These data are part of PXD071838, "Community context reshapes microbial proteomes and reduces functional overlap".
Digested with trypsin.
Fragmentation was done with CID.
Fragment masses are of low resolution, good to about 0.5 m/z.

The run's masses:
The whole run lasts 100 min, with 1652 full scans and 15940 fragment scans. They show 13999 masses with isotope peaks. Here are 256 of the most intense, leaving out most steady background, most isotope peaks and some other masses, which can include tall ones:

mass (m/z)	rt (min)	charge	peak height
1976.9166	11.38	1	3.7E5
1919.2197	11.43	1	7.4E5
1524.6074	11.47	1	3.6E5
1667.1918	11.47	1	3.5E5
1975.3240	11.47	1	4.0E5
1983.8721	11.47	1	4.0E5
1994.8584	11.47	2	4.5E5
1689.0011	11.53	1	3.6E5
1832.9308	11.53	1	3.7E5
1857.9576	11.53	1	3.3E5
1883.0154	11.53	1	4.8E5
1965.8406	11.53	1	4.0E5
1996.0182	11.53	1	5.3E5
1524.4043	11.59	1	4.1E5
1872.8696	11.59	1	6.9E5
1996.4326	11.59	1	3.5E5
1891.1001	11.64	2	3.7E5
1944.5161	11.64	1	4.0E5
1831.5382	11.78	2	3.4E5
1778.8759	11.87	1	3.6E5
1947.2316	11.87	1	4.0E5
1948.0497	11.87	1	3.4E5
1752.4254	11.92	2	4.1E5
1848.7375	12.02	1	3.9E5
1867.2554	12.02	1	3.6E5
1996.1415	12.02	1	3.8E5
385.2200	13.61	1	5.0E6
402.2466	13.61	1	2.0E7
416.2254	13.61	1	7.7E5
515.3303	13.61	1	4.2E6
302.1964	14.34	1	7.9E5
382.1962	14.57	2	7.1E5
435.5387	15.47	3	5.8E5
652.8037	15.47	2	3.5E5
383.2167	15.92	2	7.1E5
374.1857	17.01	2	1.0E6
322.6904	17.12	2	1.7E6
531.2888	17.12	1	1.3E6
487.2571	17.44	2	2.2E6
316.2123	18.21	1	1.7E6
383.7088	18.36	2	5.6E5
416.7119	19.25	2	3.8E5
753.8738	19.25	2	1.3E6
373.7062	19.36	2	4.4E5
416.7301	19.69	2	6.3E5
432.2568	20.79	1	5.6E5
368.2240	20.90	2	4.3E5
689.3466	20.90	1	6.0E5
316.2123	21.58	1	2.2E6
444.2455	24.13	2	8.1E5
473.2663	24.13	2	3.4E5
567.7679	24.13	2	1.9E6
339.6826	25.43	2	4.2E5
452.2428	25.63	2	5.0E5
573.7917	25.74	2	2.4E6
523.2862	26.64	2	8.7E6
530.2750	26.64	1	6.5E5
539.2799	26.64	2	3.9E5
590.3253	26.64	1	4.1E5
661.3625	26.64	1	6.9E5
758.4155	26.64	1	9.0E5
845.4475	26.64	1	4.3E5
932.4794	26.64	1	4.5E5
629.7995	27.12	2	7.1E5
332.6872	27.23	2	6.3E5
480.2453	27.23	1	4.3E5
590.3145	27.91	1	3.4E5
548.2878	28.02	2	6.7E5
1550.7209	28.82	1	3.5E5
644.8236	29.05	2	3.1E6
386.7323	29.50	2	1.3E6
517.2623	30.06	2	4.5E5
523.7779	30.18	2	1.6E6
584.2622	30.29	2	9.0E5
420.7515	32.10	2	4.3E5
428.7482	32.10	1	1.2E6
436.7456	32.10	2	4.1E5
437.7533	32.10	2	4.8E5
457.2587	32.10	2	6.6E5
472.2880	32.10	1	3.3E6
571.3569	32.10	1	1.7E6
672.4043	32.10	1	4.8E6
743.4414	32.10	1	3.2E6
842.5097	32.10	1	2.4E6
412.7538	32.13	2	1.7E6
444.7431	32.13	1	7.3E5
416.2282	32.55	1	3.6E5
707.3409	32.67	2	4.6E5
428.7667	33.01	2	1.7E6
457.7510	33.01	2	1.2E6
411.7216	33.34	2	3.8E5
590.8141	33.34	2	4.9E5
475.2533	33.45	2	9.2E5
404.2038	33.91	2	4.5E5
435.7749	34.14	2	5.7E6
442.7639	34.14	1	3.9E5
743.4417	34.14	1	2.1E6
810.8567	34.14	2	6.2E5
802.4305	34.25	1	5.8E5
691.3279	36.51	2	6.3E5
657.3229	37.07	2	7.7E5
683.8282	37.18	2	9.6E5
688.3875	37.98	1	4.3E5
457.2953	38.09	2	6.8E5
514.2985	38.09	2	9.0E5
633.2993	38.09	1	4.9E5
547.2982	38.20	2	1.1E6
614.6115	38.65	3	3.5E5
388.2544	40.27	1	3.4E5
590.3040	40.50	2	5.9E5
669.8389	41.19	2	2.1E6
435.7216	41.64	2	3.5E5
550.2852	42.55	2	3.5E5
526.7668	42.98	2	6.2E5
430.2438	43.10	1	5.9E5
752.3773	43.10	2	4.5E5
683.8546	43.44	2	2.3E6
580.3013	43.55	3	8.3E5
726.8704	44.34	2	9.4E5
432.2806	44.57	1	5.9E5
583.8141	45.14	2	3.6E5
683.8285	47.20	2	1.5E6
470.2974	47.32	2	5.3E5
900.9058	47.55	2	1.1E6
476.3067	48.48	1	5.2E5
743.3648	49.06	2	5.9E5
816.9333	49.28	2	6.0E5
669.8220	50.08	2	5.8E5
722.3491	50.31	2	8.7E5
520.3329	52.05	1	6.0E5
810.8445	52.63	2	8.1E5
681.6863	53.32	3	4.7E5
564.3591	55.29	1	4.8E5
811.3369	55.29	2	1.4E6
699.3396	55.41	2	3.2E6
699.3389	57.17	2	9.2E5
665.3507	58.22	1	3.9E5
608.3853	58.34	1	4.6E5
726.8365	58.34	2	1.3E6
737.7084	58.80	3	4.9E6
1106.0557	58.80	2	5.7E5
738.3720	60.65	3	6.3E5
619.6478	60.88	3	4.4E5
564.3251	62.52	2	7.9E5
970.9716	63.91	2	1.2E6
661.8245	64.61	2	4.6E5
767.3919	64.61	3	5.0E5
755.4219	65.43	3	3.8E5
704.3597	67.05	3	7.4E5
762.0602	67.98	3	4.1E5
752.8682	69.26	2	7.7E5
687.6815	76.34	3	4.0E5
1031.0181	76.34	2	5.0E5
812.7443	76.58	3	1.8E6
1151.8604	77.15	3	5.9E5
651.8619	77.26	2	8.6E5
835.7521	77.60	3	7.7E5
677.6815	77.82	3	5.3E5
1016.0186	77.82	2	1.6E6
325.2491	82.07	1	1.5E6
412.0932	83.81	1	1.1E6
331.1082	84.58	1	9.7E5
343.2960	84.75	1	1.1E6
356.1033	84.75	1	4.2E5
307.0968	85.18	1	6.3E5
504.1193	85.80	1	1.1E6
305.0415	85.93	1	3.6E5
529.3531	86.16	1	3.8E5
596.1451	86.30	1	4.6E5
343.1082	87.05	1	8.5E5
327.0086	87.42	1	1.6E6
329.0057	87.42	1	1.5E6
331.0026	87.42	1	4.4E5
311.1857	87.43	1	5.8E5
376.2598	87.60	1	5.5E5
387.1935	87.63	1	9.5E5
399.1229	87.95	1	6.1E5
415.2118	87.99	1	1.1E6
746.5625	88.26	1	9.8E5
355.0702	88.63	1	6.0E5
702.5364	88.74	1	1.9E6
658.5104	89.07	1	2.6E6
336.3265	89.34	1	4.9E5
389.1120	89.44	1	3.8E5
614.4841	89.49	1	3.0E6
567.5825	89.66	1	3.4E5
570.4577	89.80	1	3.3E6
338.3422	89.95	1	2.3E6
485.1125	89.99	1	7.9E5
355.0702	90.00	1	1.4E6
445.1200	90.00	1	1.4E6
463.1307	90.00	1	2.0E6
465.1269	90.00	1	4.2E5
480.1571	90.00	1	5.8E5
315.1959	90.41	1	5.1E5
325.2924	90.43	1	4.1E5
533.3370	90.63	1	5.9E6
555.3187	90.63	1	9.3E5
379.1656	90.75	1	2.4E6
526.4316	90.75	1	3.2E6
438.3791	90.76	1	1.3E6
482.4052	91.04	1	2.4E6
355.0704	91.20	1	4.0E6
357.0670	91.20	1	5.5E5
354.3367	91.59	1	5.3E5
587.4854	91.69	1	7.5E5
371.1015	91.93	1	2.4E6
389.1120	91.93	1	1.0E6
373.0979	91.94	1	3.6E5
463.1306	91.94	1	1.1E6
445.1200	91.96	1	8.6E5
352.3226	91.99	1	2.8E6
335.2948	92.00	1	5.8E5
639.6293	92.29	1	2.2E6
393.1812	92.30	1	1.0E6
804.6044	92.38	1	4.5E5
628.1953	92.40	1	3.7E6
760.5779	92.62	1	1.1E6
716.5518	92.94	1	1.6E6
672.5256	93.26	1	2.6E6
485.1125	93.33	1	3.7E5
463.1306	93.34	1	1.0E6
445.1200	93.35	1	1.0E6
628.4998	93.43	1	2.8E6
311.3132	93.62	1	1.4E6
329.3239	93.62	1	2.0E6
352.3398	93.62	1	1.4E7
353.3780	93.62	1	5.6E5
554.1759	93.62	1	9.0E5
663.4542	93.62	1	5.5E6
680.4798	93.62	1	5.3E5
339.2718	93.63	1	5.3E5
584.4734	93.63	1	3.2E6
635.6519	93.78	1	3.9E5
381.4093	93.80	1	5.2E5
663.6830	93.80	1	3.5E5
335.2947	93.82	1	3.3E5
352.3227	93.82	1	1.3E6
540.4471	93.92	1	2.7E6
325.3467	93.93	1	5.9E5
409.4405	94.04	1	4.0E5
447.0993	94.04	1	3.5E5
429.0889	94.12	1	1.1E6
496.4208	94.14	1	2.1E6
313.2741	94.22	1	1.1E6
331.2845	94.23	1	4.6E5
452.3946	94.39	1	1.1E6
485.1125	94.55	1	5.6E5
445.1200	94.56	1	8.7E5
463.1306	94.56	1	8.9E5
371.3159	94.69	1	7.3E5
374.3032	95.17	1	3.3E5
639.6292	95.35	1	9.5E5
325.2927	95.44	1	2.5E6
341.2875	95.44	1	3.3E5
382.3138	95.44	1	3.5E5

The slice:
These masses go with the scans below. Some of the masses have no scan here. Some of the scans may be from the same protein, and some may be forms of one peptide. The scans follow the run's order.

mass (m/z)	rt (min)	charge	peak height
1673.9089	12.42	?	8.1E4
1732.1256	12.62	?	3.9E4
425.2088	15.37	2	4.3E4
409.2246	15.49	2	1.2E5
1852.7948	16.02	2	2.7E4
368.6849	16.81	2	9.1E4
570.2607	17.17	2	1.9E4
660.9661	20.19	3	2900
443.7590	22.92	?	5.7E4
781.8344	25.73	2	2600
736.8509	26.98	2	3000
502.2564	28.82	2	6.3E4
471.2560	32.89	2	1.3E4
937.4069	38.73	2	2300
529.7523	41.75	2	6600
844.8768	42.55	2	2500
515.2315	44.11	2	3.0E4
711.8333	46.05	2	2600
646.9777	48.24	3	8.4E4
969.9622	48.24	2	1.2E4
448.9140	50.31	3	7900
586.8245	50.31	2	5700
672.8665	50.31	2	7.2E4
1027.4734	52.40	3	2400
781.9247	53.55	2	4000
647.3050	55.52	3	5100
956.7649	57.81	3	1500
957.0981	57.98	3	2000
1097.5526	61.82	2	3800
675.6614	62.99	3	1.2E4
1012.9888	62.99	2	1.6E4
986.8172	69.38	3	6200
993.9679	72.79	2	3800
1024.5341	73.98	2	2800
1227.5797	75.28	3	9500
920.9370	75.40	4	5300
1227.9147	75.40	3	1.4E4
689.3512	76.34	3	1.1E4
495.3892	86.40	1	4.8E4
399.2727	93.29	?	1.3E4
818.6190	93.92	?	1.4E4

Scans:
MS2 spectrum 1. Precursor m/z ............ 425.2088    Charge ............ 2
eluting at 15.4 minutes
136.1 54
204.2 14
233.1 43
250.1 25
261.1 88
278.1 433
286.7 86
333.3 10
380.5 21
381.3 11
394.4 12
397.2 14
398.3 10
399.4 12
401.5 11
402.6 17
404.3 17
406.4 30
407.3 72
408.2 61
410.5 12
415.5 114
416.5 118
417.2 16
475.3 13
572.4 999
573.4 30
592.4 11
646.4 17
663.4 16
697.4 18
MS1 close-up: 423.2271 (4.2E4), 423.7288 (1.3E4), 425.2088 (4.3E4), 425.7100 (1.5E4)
Call: YNPAAEGK
Assignment confidence: firm
Competing matches: nothing close
Source protein: Pyruvate:ferredoxin oxidoreductase (SAMN02745229_01393, A0A1M5XY24, Butyrivibrio fibrisolvens)
Assigned peaks: 204.2 y2, 333.3 y3, 572.4 y6, 286.7 y6(2+), 278.1 b2, 646.4 b6, 261.1 b2-17, 250.1 a2, 416.5 prec-18(2+), 573.4 y6 isotope

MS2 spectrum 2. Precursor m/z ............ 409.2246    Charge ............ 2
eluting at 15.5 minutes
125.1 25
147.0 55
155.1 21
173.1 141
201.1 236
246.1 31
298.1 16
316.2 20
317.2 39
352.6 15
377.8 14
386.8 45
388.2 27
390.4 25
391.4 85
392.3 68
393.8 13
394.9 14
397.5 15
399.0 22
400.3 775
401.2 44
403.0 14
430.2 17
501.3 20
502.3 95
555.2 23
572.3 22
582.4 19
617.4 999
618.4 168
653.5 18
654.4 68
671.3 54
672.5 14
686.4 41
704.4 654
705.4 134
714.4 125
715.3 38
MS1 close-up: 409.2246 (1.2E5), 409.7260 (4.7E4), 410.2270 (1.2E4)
Call: LSDNAAVK
Assignment confidence: firm
Competing matches: nothing close
Source protein: Pyruvate:ferredoxin oxidoreductase (SAMN02745229_01393, A0A1M5XY24, Butyrivibrio fibrisolvens)
Assigned peaks: 147.0 y1, 246.1 y2, 317.2 y3, 388.2 y4, 502.3 y5, 617.4 y6, 704.4 y7, 201.1 b2, 316.2 b3, 430.2 b4, 572.3 b6, 671.3 b7, 686.4 y7-18, 298.1 b3-18, 555.2 b6-17, 654.4 b7-17, 173.1 a2, 400.3 prec-18(2+), 618.4 y6 isotope, 672.5 b7 isotope, 705.4 y7 isotope

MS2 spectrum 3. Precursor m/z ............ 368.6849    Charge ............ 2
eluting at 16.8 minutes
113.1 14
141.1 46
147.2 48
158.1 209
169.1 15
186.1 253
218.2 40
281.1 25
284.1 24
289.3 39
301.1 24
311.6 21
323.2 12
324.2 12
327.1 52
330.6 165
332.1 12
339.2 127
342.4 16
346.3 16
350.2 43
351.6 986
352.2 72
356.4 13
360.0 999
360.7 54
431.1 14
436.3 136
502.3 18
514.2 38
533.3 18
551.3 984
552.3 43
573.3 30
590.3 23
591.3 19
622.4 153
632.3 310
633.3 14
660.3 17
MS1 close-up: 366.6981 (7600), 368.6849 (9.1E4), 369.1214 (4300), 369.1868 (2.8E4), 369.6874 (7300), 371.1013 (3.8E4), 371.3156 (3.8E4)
Call: NADFAAK
Assignment confidence: firm
Competing matches: nothing close
Source protein: Pyruvate:ferredoxin oxidoreductase (SAMN02745229_01393, A0A1M5XY24, Butyrivibrio fibrisolvens)
Assigned peaks: 147.2 y1, 218.2 y2, 289.3 y3, 436.3 y4, 551.3 y5, 622.4 y6, 186.1 b2, 301.1 b3, 590.3 b6, 284.1 b3-17, 573.3 b6-17, 158.1 a2, 360.0 prec-18(2+), 552.3 y5 isotope

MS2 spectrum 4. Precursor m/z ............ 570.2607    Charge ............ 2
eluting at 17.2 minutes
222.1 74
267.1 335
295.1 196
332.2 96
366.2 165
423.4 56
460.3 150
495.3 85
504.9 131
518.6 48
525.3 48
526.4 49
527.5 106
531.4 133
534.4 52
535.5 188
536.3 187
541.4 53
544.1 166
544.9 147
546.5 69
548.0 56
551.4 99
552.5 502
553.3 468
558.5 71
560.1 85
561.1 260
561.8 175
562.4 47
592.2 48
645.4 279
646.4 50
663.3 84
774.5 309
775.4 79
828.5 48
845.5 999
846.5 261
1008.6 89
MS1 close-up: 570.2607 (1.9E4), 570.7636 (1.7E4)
Call: MYAENAQNAK
Assignment confidence: firm
Competing matches: nothing close
Source protein: Pyruvate:ferredoxin oxidoreductase (SAMN02745229_01393, A0A1M5XY24, Butyrivibrio fibrisolvens)
Assigned peaks: 332.2 y3, 460.3 y4, 531.4 y5, 645.4 y6, 774.5 y7, 845.5 y8, 423.4 y8(2+), 1008.6 y9, 504.9 y9(2+), 295.1 b2, 366.2 b3, 495.3 b4, 828.5 y8-17, 592.2 b5-17, 663.3 b6-17, 267.1 a2, 646.4 y6 isotope, 775.4 y7 isotope, 846.5 y8 isotope

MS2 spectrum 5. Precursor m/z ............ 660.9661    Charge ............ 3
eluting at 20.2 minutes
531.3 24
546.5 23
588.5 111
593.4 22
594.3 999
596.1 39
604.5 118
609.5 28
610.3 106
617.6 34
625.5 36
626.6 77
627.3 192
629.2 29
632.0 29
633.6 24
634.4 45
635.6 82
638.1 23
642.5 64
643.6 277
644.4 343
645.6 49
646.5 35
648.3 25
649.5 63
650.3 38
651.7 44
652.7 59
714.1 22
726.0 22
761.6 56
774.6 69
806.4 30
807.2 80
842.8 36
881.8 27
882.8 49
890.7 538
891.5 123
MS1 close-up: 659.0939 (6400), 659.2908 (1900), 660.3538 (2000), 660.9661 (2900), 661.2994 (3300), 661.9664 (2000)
Call: SNPANADRM(+15.99)YAENAQNAK
Assignment confidence: good
Competing matches: nothing close
Source protein: Pyruvate:ferredoxin oxidoreductase (SAMN02745229_01393, A0A1M5XY24, Butyrivibrio fibrisolvens)
Assigned peaks: 531.3 y5, 890.7 y16(2+), 594.3 y16(3+), 604.5 b11(2+), 627.3 y6-18

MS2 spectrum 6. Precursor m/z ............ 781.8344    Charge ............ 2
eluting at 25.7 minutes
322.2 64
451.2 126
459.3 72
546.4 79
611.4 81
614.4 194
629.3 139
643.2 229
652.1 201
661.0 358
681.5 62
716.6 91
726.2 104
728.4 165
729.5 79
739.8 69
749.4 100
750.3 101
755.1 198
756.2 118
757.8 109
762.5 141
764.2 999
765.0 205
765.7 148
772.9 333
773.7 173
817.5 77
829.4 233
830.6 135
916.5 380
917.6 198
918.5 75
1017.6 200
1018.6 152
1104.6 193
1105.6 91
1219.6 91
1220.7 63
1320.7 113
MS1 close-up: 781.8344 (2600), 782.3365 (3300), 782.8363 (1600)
Call: IETDSTSTNYEM(+15.99)R
Assignment confidence: firm
Competing matches: nothing close
Source protein: Uncharacterized membrane protein YfhO (SAMN02745229_02204, A0A1M5ZF11, Butyrivibrio fibrisolvens)
Assigned peaks: 322.2 y2, 451.2 y3, 614.4 y4, 728.4 y5, 829.4 y6, 916.5 y7, 1017.6 y8, 1104.6 y9, 1219.6 y10, 1320.7 y11, 661.0 y11(2+), 459.3 b4, 546.4 b5, 652.1 y11-18(2+), 817.5 b8-18, 772.9 prec-18(2+), 729.5 y5 isotope, 830.6 y6 isotope, 917.6 y7 isotope, 1018.6 y8 isotope, 1105.6 y9 isotope, 1220.7 y10 isotope

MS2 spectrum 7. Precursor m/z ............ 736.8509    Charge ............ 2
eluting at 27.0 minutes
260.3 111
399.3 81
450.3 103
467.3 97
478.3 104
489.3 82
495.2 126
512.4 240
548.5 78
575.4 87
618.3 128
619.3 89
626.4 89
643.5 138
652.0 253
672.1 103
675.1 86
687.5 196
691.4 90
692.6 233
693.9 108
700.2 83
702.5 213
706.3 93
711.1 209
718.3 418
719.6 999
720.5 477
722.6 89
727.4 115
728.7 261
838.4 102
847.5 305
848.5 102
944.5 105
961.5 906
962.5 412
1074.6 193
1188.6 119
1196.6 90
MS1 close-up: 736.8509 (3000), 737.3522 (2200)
Call: VANNLNNDENDLK
Assignment confidence: firm
Competing matches: nothing close
Source protein: Glycosidase (SAMN02745229_03145, A0A1M6BF83, Butyrivibrio fibrisolvens)
Assigned peaks: 260.3 y2, 489.3 y4, 618.3 y5, 847.5 y7, 961.5 y8, 1074.6 y9, 1188.6 y10, 652.0 y11(2+), 687.5 y12(2+), 399.3 b4, 512.4 b5, 626.4 b6, 838.4 b8-17, 848.5 y7 isotope, 962.5 y8 isotope

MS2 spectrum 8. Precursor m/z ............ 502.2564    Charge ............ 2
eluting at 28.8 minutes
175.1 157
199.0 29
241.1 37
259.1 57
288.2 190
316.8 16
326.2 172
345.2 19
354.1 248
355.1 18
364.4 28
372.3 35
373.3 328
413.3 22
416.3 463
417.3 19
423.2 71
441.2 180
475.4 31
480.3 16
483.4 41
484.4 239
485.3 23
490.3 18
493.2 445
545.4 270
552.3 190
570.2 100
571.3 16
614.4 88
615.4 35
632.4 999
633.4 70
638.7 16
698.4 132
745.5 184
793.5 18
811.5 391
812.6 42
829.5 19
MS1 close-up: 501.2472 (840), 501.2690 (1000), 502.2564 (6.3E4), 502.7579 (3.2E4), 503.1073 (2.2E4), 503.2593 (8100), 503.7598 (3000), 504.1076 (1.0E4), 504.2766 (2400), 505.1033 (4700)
Call: EEISEQIR
Assignment confidence: good
Competing matches: nothing close
Assigned peaks: 175.1 y1, 288.2 y2, 416.3 y3, 545.4 y4, 632.4 y5, 745.5 y6, 373.3 y6(2+), 259.1 b2, 372.3 b3, 829.5 b7, 614.4 y5-18, 364.4 y6-18(2+), 241.1 b2-18, 354.1 b3-18, 441.2 b4-18, 570.2 b5-18, 698.4 b6-18, 811.5 b7-18, 493.2 prec-18(2+), 355.1 b3-18 isotope, 417.3 y3 isotope, 633.4 y5 isotope, 812.6 b7-18 isotope

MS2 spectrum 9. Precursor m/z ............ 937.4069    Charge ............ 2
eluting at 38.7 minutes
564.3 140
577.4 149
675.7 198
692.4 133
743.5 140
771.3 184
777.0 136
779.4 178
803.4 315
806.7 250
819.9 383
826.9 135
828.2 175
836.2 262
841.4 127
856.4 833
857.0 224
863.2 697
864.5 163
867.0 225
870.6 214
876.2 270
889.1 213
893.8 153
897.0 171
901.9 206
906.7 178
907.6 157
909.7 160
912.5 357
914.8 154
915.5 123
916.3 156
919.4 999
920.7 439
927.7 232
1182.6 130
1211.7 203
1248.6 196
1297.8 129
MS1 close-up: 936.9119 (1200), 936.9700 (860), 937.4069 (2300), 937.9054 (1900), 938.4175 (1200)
Call: not identified

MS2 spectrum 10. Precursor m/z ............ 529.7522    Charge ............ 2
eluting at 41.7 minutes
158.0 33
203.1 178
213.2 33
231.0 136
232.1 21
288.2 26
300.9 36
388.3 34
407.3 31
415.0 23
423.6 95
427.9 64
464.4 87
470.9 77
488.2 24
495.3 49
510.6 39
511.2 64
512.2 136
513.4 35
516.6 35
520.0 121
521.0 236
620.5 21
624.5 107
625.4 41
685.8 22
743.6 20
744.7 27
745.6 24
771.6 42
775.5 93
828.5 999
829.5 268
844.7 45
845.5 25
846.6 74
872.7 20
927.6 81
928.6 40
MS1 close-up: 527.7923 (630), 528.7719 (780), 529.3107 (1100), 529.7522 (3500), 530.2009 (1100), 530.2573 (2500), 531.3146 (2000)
Call: MVGFENYAK
Assignment confidence: firm
Competing matches: nothing close
Source protein: Raffinose/stachyose/melibiose transport system permease protein (SAMN02745229_01876, A0A1M5Z062, Butyrivibrio fibrisolvens)
Assigned peaks: 495.3 y4, 624.5 y5, 771.6 y6, 828.5 y7, 415.0 y7(2+), 927.6 y8, 464.4 y8(2+), 231.0 b2, 288.2 b3, 213.2 b2-18, 203.1 a2, 407.3 a4, 521.0 prec-18(2+), 625.4 y5 isotope, 829.5 y7 isotope, 928.6 y8 isotope

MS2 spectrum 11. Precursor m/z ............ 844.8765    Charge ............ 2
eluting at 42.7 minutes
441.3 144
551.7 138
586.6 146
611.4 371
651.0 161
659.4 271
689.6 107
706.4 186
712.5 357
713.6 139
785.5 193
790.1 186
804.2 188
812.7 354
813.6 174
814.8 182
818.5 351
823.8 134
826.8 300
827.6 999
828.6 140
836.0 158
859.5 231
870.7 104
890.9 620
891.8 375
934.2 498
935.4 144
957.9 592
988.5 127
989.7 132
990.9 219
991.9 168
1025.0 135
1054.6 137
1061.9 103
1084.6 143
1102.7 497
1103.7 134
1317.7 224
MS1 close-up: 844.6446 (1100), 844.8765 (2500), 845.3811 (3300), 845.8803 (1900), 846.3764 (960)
Call: ELESQNEM(+15.99)TGLM(+15.99)FK
Assignment confidence: good
Competing matches: nothing close
Source protein: Exopolysaccharide biosynthesis polyprenyl glycosylphosphotransferase (SAMN02745229_01315, A0A1M5XU86, Butyrivibrio fibrisolvens)
Assigned peaks: 611.4 y5, 712.5 y6, 859.5 y7, 988.5 y8, 1102.7 y9, 1317.7 y11, 659.4 y11(2+), 1084.6 y9-18, 441.3 y3 or b4-18, 836.0 prec-18(2+), 713.6 y6 isotope, 1103.7 y9 isotope

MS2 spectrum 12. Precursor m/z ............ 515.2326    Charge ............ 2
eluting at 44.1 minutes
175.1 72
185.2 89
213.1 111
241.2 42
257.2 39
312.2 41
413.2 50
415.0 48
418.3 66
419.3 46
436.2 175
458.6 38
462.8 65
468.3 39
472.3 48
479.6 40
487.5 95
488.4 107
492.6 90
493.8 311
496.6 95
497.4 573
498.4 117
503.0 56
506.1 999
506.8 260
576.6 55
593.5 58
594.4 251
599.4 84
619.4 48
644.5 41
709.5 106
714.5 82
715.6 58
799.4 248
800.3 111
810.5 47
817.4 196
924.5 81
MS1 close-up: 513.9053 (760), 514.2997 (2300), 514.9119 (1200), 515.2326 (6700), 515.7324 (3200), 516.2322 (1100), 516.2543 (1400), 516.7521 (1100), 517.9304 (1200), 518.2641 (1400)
Call: LVSMYDTNS
Assignment confidence: firm
Competing matches: nothing close
Source protein: Pyruvate:ferredoxin oxidoreductase (SAMN02745229_01393, A0A1M5XY24, Butyrivibrio fibrisolvens)
Assigned peaks: 436.2 y4, 599.4 y5, 817.4 y7, 213.1 b2, 594.4 b5, 709.5 b6, 810.5 b7, 924.5 b8, 418.3 y4-18, 799.4 y7-18, 413.2 b4-18, 185.2 a2, 506.1 prec-18(2+)

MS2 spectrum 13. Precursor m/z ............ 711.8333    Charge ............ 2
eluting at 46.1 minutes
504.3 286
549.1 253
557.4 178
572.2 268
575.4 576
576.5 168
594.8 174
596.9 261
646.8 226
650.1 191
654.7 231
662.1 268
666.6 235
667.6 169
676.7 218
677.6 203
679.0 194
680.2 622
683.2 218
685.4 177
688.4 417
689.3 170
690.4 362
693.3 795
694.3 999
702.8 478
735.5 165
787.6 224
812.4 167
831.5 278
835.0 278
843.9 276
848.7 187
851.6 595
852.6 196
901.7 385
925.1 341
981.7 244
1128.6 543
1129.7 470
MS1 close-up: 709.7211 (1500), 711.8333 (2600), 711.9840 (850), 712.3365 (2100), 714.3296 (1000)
Call: FM(+15.99)NYYLPTTEK
Assignment confidence: fair
Competing matches: nothing close
Source protein: 5-bromo-4-chloroindolyl phosphate hydrolysis protein (SAMN02745229_02828, A0A1M5ZYD5, Butyrivibrio fibrisolvens), if the peptide is right
Assigned peaks: 575.4 y5, 688.4 y6, 851.6 y7, 1128.6 y9, 572.2 b4, 557.4 y5-18, 702.8 prec-18(2+), 576.5 y5 isotope, 689.3 y6 isotope, 852.6 y7 isotope, 1129.7 y9 isotope

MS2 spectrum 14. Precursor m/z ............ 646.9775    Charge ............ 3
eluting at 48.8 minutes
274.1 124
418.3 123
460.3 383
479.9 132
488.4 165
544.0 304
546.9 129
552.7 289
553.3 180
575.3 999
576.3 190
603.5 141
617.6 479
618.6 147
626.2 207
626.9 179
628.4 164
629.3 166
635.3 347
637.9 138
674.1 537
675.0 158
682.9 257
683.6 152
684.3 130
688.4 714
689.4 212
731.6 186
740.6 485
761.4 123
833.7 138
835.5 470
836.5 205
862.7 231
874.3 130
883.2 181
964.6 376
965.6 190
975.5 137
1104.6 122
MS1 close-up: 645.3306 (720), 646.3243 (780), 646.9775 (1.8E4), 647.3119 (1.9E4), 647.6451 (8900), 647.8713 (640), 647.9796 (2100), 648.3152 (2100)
Call: NTKPENYQEFLDGEVR
Assignment confidence: firm
Competing matches: nothing close
Source protein: Pyruvate:ferredoxin oxidoreductase (SAMN02745229_01393, A0A1M5XY24, Butyrivibrio fibrisolvens)
Assigned peaks: 274.1 y2, 460.3 y4, 575.3 y5, 688.4 y6, 835.5 y7, 418.3 y7(2+), 964.6 y8, 546.9 y9(2+), 628.4 y10(2+), 862.7 y14(2+), 684.3 b6, 975.5 b8, 488.4 b8(2+), 1104.6 b9, 552.7 b9(2+), 626.2 b10(2+), 682.9 b11(2+), 740.6 b12(2+), 833.7 b14(2+), 883.2 b15(2+), 544.0 b9-18(2+), 674.1 b11-18(2+), 731.6 b12-18(2+), 576.3 y5 isotope, 689.4 y6 isotope, 836.5 y7 isotope, 965.6 y8 isotope

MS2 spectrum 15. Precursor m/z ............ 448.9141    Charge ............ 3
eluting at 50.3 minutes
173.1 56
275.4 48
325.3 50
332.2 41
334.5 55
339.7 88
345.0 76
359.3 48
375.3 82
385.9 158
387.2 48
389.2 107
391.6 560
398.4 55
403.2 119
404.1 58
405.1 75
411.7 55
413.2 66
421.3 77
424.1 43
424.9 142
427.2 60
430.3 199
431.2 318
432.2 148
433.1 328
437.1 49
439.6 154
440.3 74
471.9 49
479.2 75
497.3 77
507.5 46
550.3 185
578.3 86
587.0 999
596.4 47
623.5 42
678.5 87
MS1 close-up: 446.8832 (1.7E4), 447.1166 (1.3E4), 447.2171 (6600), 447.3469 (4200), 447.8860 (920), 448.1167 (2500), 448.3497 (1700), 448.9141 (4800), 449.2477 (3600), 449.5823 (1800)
Call: ATPVGAVAQFAAGGK
Assignment confidence: firm
Competing matches: nothing close
Source protein: Pyruvate:ferredoxin oxidoreductase (SAMN02745229_01393, A0A1M5XY24, Butyrivibrio fibrisolvens)
Assigned peaks: 332.2 y4, 403.2 y5, 550.3 y6, 678.5 y7, 339.7 y7(2+), 375.3 y8(2+), 424.9 y9(2+), 587.0 y13(2+), 173.1 b2, 497.3 b6, 596.4 b7, 471.9 b10(2+), 507.5 b11(2+), 389.2 b9-18(2+)

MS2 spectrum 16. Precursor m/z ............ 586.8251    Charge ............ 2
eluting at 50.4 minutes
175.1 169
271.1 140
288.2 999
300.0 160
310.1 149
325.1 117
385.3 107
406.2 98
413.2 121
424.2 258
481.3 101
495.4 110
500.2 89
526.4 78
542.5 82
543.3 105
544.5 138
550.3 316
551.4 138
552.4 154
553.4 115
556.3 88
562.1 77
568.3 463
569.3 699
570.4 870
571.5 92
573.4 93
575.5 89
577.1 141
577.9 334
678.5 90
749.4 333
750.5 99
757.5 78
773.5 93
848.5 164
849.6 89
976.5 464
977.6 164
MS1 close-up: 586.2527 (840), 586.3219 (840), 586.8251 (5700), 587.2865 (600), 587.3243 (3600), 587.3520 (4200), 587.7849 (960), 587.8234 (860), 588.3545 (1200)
Compared with scan 15, the neutral mass is about 172.08 Da lighter. The two peak together, so the shorter may have broken off the longer in the ion source. Shared peaks include that scan's y6 and y7. Shifted by that mass: scan 15's b6 to 325.1 (b4 here), b7 to 424.2 (b5 here).
Call: PVGAVAQFAAGGK
Assignment confidence: good
Competing matches: nothing close
Source protein: Pyruvate:ferredoxin oxidoreductase (SAMN02745229_01393, A0A1M5XY24, Butyrivibrio fibrisolvens)
Assigned peaks: 550.3 y6, 678.5 y7, 749.4 y8, 848.5 y9, 976.5 y11, 325.1 b4, 424.2 b5, 495.4 b6, 406.2 b5-18, 577.9 prec-18(2+), 551.4 y6 isotope, 750.5 y8 isotope, 849.6 y9 isotope, 977.6 y11 isotope

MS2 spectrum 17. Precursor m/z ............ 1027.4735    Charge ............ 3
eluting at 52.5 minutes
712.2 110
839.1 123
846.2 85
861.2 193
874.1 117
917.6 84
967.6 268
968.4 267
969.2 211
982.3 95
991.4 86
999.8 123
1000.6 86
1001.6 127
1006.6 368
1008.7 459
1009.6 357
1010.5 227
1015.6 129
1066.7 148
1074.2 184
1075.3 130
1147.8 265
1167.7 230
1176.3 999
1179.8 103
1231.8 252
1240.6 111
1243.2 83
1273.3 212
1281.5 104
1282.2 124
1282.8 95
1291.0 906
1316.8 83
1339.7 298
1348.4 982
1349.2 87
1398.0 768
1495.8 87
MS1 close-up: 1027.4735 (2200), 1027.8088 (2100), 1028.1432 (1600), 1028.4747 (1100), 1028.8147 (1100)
Call: ASQVDTQGM(+15.99)NVTSDSQHVIDEGNEYLVK
Assignment confidence: good
Competing matches: nothing close
Source protein: 5-bromo-4-chloroindolyl phosphate hydrolysis protein (SAMN02745229_02828, A0A1M5ZYD5, Butyrivibrio fibrisolvens)
Assigned peaks: 1066.7 y9, 1179.8 y10, 967.6 y17(2+), 1074.2 y19(2+), 1147.8 y20(2+), 1176.3 y21(2+), 1291.0 y23(2+), 1348.4 y24(2+), 1398.0 y25(2+)

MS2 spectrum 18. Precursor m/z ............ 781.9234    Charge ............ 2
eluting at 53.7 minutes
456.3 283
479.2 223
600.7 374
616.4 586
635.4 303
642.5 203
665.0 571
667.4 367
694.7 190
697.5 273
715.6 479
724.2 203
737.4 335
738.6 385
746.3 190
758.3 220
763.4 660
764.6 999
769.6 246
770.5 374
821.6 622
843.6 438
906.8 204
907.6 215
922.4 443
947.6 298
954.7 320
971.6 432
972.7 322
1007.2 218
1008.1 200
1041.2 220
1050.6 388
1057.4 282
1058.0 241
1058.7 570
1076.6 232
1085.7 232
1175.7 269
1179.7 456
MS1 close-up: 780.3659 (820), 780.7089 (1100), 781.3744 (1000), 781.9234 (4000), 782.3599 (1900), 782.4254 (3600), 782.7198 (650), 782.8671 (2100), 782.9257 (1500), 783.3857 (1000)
Call: SFEDIQKVEVQLK
Assignment confidence: firm
Competing matches: nothing close
Source protein: Ribosome-associated translation inhibitor RaiA (raiA, A0A928BUG0, Xylanibacter ruminicola)
Assigned peaks: 616.4 y5, 715.6 y6, 843.6 y7, 971.6 y8, 600.7 y10(2+), 665.0 y11(2+), 738.6 y12(2+), 479.2 b4, 947.6 b8, 1076.6 b9, 1175.7 b10, 697.5 y6-18, 972.7 y8 isotope

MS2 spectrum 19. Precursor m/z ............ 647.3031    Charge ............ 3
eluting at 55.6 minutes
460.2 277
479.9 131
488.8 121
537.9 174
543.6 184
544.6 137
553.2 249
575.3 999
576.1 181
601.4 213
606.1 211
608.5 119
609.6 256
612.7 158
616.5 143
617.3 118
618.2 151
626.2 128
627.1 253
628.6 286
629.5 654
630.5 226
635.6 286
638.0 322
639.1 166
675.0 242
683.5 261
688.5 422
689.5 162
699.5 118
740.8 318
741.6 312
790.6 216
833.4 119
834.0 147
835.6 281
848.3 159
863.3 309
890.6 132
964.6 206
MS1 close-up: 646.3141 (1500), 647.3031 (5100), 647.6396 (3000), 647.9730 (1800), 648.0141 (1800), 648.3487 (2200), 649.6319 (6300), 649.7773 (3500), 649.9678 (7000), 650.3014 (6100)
Compared with scan 14, the neutral mass is about 0.98 Da heavier. Recurring here: scan 14's b12(2+), b14(2+), y4, y5, y6, y7, y8 and y10(2+).
Call: NTKPEN(+0.98)YQEFLDGEVR
Assignment confidence: tentative
Competing matches: N(+0.98)TKPENYQEFLDGEVR (speculative); NTKPENYQ(+0.98)EFLDGEVR (speculative)
Source protein: Pyruvate:ferredoxin oxidoreductase (SAMN02745229_01393, A0A1M5XY24, Butyrivibrio fibrisolvens)
Assigned peaks (first sequence): 460.2 y4, 575.3 y5, 688.5 y6, 835.6 y7, 964.6 y8, 628.6 y10(2+), 863.3 y14(2+), 848.3 b7, 488.8 b8(2+), 627.1 b10(2+), 683.5 b11(2+), 740.8 b12(2+), 834.0 b14(2+), 576.1 y5 isotope, 689.5 y6 isotope

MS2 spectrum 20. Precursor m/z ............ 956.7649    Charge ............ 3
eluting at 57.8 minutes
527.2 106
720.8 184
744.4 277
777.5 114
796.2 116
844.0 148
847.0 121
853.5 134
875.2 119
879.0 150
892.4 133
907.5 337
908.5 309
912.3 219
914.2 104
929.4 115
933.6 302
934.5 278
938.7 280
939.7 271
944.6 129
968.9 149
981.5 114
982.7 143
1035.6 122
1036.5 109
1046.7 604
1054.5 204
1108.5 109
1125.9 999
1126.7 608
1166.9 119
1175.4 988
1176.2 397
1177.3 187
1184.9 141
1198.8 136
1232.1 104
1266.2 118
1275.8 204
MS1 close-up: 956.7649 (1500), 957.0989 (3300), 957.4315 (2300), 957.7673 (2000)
Call: GDM(+15.99)SLVGTRPPTEAEFEQYNEYYR
Assignment confidence: good
Competing matches: nothing close
Source protein: Exopolysaccharide biosynthesis polyprenyl glycosylphosphotransferase (SAMN02745229_01315, A0A1M5XU86, Butyrivibrio fibrisolvens)
Assigned peaks: 744.4 y5, 907.5 y6, 1035.6 y7, 720.8 y10(2+), 968.9 y15(2+), 1046.7 y16(2+), 1125.9 y18(2+), 1175.4 y19(2+), 777.5 b8, 933.6 b9, 981.5 b18(2+), 1184.9 b21(2+), 844.0 b16-18(2+), 1266.2 b22(2+) or y21-18(2+)

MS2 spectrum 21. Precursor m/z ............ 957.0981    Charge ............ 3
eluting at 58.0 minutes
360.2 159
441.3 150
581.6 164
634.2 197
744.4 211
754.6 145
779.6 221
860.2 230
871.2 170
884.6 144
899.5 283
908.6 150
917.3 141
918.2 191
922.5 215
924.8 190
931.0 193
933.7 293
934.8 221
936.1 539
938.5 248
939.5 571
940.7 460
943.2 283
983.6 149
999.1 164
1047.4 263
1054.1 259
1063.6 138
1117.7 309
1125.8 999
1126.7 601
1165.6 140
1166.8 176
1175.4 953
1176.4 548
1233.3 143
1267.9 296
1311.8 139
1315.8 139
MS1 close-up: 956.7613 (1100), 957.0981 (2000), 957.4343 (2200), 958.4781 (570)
Call: GDM(+15.99)SLVGTRPPTEAEFEQYNEYYR isolated at M+1
Assignment confidence: tentative
Competing matches: nothing close
Source protein: Exopolysaccharide biosynthesis polyprenyl glycosylphosphotransferase (SAMN02745229_01315, A0A1M5XU86, Butyrivibrio fibrisolvens), if the peptide is right
Assigned peaks: 744.4 y5, 1125.8 y18(2+), 1175.4 y19(2+), 899.5 y22(3+), 779.6 b15(2+), 917.3 b17(2+), 908.6 b17-18(2+), 1054.1 b19-18(2+)

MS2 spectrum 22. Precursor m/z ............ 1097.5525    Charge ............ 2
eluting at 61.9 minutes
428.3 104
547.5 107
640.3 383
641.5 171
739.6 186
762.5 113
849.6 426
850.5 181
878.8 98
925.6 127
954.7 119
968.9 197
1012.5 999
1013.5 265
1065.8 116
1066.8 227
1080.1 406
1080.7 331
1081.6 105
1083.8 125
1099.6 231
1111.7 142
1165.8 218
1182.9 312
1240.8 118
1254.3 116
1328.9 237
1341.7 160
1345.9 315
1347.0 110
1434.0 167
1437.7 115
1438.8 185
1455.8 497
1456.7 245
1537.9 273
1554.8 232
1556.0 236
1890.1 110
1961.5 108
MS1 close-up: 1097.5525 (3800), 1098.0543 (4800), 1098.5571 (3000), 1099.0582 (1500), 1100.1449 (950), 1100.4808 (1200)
Call: DVNVLVVNTEVYSNTGGQASK
Assignment confidence: firm
Competing matches: nothing close
Source protein: Pyruvate:ferredoxin oxidoreductase (SAMN02745229_01393, A0A1M5XY24, Butyrivibrio fibrisolvens)
Assigned peaks: 547.5 y6, 762.5 y8, 849.6 y9, 1012.5 y10, 1111.7 y11, 1240.8 y12, 1341.7 y13, 1455.8 y14, 1554.8 y15, 428.3 b4, 640.3 b6, 739.6 b7, 954.7 b9, 1083.8 b10, 1182.9 b11, 1345.9 b12, 1890.1 b18, 1437.7 y14-18, 1438.8 y14-17, 1537.9 y15-17, 1165.8 b11-17, 1328.9 b12-17, 850.5 y9 isotope, 1013.5 y10 isotope, 1347.0 b12 isotope, 1456.7 y14 isotope, 1556.0 y15 isotope

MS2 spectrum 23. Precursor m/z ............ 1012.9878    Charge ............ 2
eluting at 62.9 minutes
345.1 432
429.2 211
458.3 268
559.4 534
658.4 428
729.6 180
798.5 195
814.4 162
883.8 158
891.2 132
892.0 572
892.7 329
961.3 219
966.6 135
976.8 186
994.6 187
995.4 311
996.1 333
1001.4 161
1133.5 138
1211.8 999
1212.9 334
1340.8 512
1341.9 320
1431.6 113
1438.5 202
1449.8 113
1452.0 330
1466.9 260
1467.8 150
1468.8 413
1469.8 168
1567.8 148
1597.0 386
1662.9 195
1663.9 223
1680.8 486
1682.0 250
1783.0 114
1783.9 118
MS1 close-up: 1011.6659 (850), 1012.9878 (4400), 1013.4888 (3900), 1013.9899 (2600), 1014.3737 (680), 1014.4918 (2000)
Call: NQWQQEGFDYAVTLPTK
Assignment confidence: firm
Competing matches: nothing close
Source protein: Pyruvate:ferredoxin oxidoreductase (SAMN02745229_01393, A0A1M5XY24, Butyrivibrio fibrisolvens)
Assigned peaks: 345.1 y3, 458.3 y4, 559.4 y5, 658.4 y6, 729.6 y7, 892.7 y8, 1211.8 y11, 1340.8 y12, 1468.8 y13, 1597.0 y14, 1783.0 y15, 892.0 y15(2+), 429.2 b3, 814.4 b6, 1133.5 b9, 1466.9 b12, 1567.8 b13, 1680.8 b14, 1001.4 b8-17, 1449.8 b12-17, 1662.9 b14-18, 1663.9 b14-17, 1212.9 y11 isotope, 1341.9 y12 isotope, 1467.8 b12 isotope, 1469.8 y13 isotope, 1682.0 b14 isotope, 1783.9 y15 isotope

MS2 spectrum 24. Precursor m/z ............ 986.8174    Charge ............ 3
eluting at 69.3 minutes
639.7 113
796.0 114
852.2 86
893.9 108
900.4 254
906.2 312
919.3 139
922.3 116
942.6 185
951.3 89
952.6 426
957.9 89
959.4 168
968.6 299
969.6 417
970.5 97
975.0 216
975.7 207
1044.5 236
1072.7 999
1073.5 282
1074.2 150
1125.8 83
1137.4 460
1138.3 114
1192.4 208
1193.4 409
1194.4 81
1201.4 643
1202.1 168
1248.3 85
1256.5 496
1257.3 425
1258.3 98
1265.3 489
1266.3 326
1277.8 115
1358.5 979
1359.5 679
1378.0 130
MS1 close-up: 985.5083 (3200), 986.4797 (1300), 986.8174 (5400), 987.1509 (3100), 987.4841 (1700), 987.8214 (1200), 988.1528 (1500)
Call: NQWQQEGFDYAVTLPTKTDVVENFK isolated at M+1
Assignment confidence: good
Competing matches: nothing close
Source protein: Pyruvate:ferredoxin oxidoreductase (SAMN02745229_01393, A0A1M5XY24, Butyrivibrio fibrisolvens)
Assigned peaks: 951.3 y8, 1277.8 y11, 796.0 y14(2+), 1044.5 y18(2+), 1072.7 y19(2+), 1137.4 y20(2+), 1201.4 y21(2+), 1265.3 y22(2+), 1358.5 y23(2+), 906.2 y23(3+), 1202.1 b21-18(2+)

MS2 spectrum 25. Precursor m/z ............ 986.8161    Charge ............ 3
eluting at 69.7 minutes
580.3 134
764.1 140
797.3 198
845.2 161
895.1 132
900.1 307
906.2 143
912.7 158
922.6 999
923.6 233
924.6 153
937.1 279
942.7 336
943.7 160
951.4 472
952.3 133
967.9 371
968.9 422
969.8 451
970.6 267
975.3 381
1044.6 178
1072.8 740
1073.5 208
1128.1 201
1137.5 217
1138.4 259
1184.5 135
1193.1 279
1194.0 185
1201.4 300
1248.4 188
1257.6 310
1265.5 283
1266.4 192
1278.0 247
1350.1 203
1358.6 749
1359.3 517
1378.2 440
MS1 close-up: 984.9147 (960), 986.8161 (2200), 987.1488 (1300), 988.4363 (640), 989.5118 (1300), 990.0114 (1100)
Call: NQWQQEGFDYAVTLPTKTDVVENFK isolated at M+1
Assignment confidence: good
Competing matches: nothing close
Source protein: Pyruvate:ferredoxin oxidoreductase (SAMN02745229_01393, A0A1M5XY24, Butyrivibrio fibrisolvens)
Assigned peaks: 951.4 y8, 1072.8 y19(2+), 1137.5 y20(2+), 1201.4 y21(2+), 1265.5 y22(2+), 1358.6 y23(2+), 1128.1 y20-18(2+), 797.3 b6-17, 952.3 y8 isotope

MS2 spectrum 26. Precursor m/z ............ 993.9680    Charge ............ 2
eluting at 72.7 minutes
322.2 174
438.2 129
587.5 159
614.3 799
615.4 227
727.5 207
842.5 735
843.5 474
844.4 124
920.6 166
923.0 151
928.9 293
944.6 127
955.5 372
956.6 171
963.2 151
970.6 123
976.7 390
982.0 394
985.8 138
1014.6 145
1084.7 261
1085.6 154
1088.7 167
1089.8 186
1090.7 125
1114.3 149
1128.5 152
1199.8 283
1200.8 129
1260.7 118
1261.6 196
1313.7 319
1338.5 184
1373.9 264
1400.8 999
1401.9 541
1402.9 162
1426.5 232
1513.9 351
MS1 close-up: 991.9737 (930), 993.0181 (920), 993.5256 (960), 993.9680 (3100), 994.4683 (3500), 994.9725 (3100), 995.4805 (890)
Call: LSASDISNDEIDIYEFR
Assignment confidence: firm
Competing matches: nothing close
Source protein: Uncharacterized membrane protein YfhO (SAMN02745229_02204, A0A1M5ZF11, Butyrivibrio fibrisolvens)
Assigned peaks: 322.2 y2, 614.3 y4, 727.5 y5, 842.5 y6, 955.5 y7, 1084.7 y8, 1199.8 y9, 1313.7 y10, 1400.8 y11, 1513.9 y12, 587.5 b6, 1260.7 b12, 1373.9 b13, 1014.6 b10-18, 615.4 y4 isotope, 843.5 y6 isotope, 956.6 y7 isotope, 1085.6 y8 isotope, 1200.8 y9 isotope, 1401.9 y11 isotope

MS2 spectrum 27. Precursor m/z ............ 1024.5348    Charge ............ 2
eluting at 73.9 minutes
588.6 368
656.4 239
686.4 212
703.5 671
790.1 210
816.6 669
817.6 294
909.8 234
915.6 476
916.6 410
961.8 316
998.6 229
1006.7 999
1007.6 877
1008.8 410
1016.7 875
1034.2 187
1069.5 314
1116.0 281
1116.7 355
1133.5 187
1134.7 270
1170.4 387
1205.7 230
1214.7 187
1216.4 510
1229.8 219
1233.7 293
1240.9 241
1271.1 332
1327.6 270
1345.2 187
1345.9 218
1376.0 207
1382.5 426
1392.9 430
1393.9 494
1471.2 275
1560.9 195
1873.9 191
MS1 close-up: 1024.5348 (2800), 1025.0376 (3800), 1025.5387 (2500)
Call: NEVEALYNVTVIDVNTVR
Assignment confidence: firm
Competing matches: nothing close
Source protein: Large ribosomal subunit protein uL23 (rplW, A0A1M7M5T6, Xylanibacter ruminicola)
Assigned peaks: 588.6 y5, 703.5 y6, 816.6 y7, 915.6 y8, 1016.7 y9, 1229.8 y11, 1392.9 y12, 656.4 b6, 1133.5 b10, 1345.9 b12, 1873.9 b17, 998.6 y9-18, 1116.7 b10-17, 1214.7 b11-18, 817.6 y7 isotope

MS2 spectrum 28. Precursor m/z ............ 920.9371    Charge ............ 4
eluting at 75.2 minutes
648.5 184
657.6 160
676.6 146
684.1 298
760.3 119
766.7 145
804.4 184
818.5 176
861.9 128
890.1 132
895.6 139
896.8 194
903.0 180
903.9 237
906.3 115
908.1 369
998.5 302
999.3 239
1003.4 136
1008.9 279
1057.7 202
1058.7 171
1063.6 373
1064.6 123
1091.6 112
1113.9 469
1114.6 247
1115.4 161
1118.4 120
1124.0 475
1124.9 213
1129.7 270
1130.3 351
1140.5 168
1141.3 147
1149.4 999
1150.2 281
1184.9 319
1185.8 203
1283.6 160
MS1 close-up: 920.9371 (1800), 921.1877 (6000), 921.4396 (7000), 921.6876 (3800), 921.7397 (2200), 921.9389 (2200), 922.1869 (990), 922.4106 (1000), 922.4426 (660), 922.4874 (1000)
Call: YLDTFNDGATNTAATEEM(+15.99)IAALAGDNSEAATFIKK
Assignment confidence: good
Competing matches: nothing close
Source protein: Pyruvate:ferredoxin oxidoreductase (SAMN02745229_01393, A0A1M5XY24, Butyrivibrio fibrisolvens)
Assigned peaks: 676.6 y13(2+), 998.5 y19(2+), 1113.9 y21(2+), 1149.4 y22(2+), 1184.9 y23(2+), 861.9 y25(3+), 895.6 y26(3+), 908.1 b17(2+)

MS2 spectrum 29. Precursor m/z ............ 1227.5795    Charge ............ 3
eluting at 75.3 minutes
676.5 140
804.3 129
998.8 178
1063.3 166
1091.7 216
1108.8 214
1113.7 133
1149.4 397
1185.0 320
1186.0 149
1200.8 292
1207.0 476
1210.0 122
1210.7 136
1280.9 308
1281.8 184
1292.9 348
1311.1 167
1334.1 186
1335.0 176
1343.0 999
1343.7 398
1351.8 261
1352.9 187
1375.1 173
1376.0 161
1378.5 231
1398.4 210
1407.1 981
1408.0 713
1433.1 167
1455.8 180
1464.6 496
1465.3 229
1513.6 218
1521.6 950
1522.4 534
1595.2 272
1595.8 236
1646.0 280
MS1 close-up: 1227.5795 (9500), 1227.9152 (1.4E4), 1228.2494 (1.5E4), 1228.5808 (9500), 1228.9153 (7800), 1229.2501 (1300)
The same neutral mass as scan 28, in a different charge state and at about the same time. The peaks in common include that scan's y13(2+), y19(2+), y21(2+), y22(2+) and y23(2+).
Call: YLDTFNDGATNTAATEEM(+15.99)IAALAGDNSEAATFIKK
Assignment confidence: good
Competing matches: nothing close
Source protein: Pyruvate:ferredoxin oxidoreductase (SAMN02745229_01393, A0A1M5XY24, Butyrivibrio fibrisolvens)
Assigned peaks: 1108.8 y10, 1280.9 y12, 1351.8 y13, 676.5 y13(2+), 804.3 y16(2+), 998.8 y19(2+), 1063.3 y20(2+), 1113.7 y21(2+), 1149.4 y22(2+), 1185.0 y23(2+), 1343.0 y26(2+), 1378.5 y27(2+), 1407.1 y28(2+), 1521.6 y30(2+), 1595.2 y31(2+), 1455.8 b14, 1091.7 y10-17 or y32-18(3+), 1464.6 y29(2+) or y14, 1281.8 y12 isotope, 1352.9 y13 isotope

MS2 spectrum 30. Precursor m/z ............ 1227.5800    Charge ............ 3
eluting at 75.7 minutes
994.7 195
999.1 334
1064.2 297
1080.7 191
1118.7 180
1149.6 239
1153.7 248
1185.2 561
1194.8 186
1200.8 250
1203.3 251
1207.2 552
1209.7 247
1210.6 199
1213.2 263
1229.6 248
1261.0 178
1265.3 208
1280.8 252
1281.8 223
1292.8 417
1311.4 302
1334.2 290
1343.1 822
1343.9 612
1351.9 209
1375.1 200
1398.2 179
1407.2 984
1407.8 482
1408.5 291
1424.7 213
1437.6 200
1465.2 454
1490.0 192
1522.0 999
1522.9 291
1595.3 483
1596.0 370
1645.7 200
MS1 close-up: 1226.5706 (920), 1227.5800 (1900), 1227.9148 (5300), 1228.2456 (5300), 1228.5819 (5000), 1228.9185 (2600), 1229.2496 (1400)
Same precursor as scan 29 and at about the same time. Recurring here: that scan's y12, y13, y26(2+), y28(2+) and y31(2+).
Call: YLDTFNDGATNTAATEEM(+15.99)IAALAGDNSEAATFIKK
Assignment confidence: tentative
Competing matches: nothing close
Source protein: Pyruvate:ferredoxin oxidoreductase (SAMN02745229_01393, A0A1M5XY24, Butyrivibrio fibrisolvens), if the peptide is right
Assigned peaks: 994.7 y9, 1280.8 y12, 1351.9 y13, 1343.1 y26(2+), 1407.2 y28(2+), 1595.3 y31(2+), 1645.7 y32(2+), 1229.6 b24(2+), 1437.6 b14-18, 1281.8 y12 isotope

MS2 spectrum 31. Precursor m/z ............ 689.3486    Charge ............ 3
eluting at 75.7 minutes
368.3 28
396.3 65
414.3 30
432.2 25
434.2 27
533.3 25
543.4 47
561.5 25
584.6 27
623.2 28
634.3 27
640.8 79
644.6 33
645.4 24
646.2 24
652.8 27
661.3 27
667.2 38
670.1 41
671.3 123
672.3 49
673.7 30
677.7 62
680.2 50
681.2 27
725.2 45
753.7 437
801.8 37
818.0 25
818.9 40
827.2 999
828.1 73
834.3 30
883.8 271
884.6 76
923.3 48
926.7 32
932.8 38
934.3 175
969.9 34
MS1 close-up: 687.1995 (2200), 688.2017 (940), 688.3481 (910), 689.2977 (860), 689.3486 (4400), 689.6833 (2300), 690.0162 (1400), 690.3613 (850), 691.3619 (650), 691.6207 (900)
Call: AGATLFGSGWVWLSADKDGK
Assignment confidence: good
Competing matches: nothing close
Source protein: Superoxide dismutase (E7101_05270, A0A9D5NZH0, Xylanibacter ruminicola)
Assigned peaks: 652.8 y11(2+), 753.7 y14(2+), 827.2 y15(2+), 883.8 y16(2+), 934.3 y17(2+), 414.3 b5

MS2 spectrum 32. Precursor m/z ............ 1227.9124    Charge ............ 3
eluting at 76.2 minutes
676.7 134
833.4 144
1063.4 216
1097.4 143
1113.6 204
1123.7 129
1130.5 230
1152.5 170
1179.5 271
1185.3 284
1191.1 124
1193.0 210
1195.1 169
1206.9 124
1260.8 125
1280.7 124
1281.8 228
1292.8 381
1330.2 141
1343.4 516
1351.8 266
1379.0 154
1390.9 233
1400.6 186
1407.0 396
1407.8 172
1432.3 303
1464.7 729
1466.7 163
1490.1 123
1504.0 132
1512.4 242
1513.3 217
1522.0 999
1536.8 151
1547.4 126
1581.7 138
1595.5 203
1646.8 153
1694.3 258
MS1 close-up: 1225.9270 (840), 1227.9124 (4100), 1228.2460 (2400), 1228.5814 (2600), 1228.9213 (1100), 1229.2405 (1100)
Against scan 29, this peptide measures about 1.00 Da heavier. Recurring here: scan 29's y20(2+), y23(2+), y26(2+), y27(2+), y28(2+), y30(2+) and y31(2+).
Call: YLDTFNDGATNTAATEEM(+15.99)IAALAGDN(+0.98)SEAATFIKK
Assignment confidence: tentative
Competing matches: YLDTFNDGATN(+0.98)TAATEEM(+15.99)IAALAGDNSEAATFIKK (speculative)
Source protein: Pyruvate:ferredoxin oxidoreductase (SAMN02745229_01393, A0A1M5XY24, Butyrivibrio fibrisolvens), if the peptide is right
Assigned peaks (first sequence): 1281.8 y12, 1536.8 y15, 1063.4 y20(2+), 1185.3 y23(2+), 1292.8 y25(2+), 1343.4 y26(2+), 1379.0 y27(2+), 1407.0 y28(2+), 1464.7 y29(2+), 1522.0 y30(2+), 1595.5 y31(2+), 1694.3 y33-18(2+)

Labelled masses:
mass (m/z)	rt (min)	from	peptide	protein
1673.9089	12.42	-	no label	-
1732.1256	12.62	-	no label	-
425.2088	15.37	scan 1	YNPAAEGK	Pyruvate:ferredoxin oxidoreductase (A0A1M5XY24)
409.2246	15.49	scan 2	LSDNAAVK	Pyruvate:ferredoxin oxidoreductase (A0A1M5XY24)
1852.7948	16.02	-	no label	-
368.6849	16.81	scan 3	NADFAAK	Pyruvate:ferredoxin oxidoreductase (A0A1M5XY24)
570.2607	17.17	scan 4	MYAENAQNAK	Pyruvate:ferredoxin oxidoreductase (A0A1M5XY24)
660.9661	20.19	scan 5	SNPANADRM(+15.99)YAENAQNAK	Pyruvate:ferredoxin oxidoreductase (A0A1M5XY24)
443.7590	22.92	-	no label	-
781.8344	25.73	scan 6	IETDSTSTNYEM(+15.99)R	Uncharacterized membrane protein YfhO (A0A1M5ZF11)
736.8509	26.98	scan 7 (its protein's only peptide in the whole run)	VANNLNNDENDLK	Glycosidase (A0A1M6BF83) (rests on one peptide)
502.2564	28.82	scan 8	EEISEQIR	-
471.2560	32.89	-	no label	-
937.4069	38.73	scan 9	no label	-
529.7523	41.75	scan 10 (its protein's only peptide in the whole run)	MVGFENYAK	Raffinose/stachyose/melibiose transport system permease protein (A0A1M5Z062) (rests on one peptide)
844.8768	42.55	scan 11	ELESQNEM(+15.99)TGLM(+15.99)FK	Exopolysaccharide biosynthesis polyprenyl glycosylphosphotransferase (A0A1M5XU86)
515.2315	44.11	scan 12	LVSMYDTNS	Pyruvate:ferredoxin oxidoreductase (A0A1M5XY24)
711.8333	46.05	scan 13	FM(+15.99)NYYLPTTEK (uncertain)	5-bromo-4-chloroindolyl phosphate hydrolysis protein (A0A1M5ZYD5), if the peptide is right
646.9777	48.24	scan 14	NTKPENYQEFLDGEVR	Pyruvate:ferredoxin oxidoreductase (A0A1M5XY24)
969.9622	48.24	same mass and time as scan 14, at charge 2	NTKPENYQEFLDGEVR	Pyruvate:ferredoxin oxidoreductase (A0A1M5XY24)
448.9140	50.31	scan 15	ATPVGAVAQFAAGGK	Pyruvate:ferredoxin oxidoreductase (A0A1M5XY24)
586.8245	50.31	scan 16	PVGAVAQFAAGGK	Pyruvate:ferredoxin oxidoreductase (A0A1M5XY24)
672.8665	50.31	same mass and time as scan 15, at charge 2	ATPVGAVAQFAAGGK	Pyruvate:ferredoxin oxidoreductase (A0A1M5XY24)
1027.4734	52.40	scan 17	ASQVDTQGM(+15.99)NVTSDSQHVIDEGNEYLVK	5-bromo-4-chloroindolyl phosphate hydrolysis protein (A0A1M5ZYD5)
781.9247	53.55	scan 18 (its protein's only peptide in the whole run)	SFEDIQKVEVQLK	raiA (rests on one peptide)
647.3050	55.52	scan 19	NTKPEN(+0.98)YQEFLDGEVR (site uncertain)	Pyruvate:ferredoxin oxidoreductase (A0A1M5XY24)
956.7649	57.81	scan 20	GDM(+15.99)SLVGTRPPTEAEFEQYNEYYR	Exopolysaccharide biosynthesis polyprenyl glycosylphosphotransferase (A0A1M5XU86)
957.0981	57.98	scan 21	GDM(+15.99)SLVGTRPPTEAEFEQYNEYYR isolated at M+1 (uncertain)	Exopolysaccharide biosynthesis polyprenyl glycosylphosphotransferase (A0A1M5XU86), if the peptide is right
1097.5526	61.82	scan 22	DVNVLVVNTEVYSNTGGQASK	Pyruvate:ferredoxin oxidoreductase (A0A1M5XY24)
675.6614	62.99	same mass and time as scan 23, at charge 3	NQWQQEGFDYAVTLPTK	Pyruvate:ferredoxin oxidoreductase (A0A1M5XY24)
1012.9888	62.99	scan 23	NQWQQEGFDYAVTLPTK	Pyruvate:ferredoxin oxidoreductase (A0A1M5XY24)
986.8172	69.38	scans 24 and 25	NQWQQEGFDYAVTLPTKTDVVENFK isolated at M+1	Pyruvate:ferredoxin oxidoreductase (A0A1M5XY24)
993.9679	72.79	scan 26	LSASDISNDEIDIYEFR	Uncharacterized membrane protein YfhO (A0A1M5ZF11)
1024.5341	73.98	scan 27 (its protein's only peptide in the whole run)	NEVEALYNVTVIDVNTVR	rplW (rests on one peptide)
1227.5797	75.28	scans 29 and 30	YLDTFNDGATNTAATEEM(+15.99)IAALAGDNSEAATFIKK	Pyruvate:ferredoxin oxidoreductase (A0A1M5XY24)
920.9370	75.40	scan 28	YLDTFNDGATNTAATEEM(+15.99)IAALAGDNSEAATFIKK	Pyruvate:ferredoxin oxidoreductase (A0A1M5XY24)
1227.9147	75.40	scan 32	YLDTFNDGATNTAATEEM(+15.99)IAALAGDN(+0.98)SEAATFIKK (uncertain)	Pyruvate:ferredoxin oxidoreductase (A0A1M5XY24), if the peptide is right
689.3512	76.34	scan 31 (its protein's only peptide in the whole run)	AGATLFGSGWVWLSADKDGK	Superoxide dismutase (A0A9D5NZH0) (rests on one peptide)
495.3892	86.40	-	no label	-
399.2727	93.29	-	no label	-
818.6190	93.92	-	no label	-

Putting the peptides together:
- Scans 1, 2, 3, 4, 5, 12, 14, 15, 16, 19, 22, 23, 24, 25, 28 and 29: 13 peptides of Pyruvate:ferredoxin oxidoreductase (SAMN02745229_01393, A0A1M5XY24, Butyrivibrio fibrisolvens). These scans cover residues 778-802, 907-914, 916-957, 986-1021, 1106-1113, 1121-1136, 1143-1160 and 1169-1177 of its 1177 residues. Scans 30 and 32 may belong here too.
- Scans 6 and 26: 2 peptides of Uncharacterized membrane protein YfhO (SAMN02745229_02204, A0A1M5ZF11, Butyrivibrio fibrisolvens). These scans cover residues 526-538 and 679-695 of its 812 residues.
- Scans 11 and 20: 2 peptides of Exopolysaccharide biosynthesis polyprenyl glycosylphosphotransferase (SAMN02745229_01315, A0A1M5XU86, Butyrivibrio fibrisolvens). These scans cover residues 341-354 and 385-408 of its 469 residues. Scan 21 may belong here too.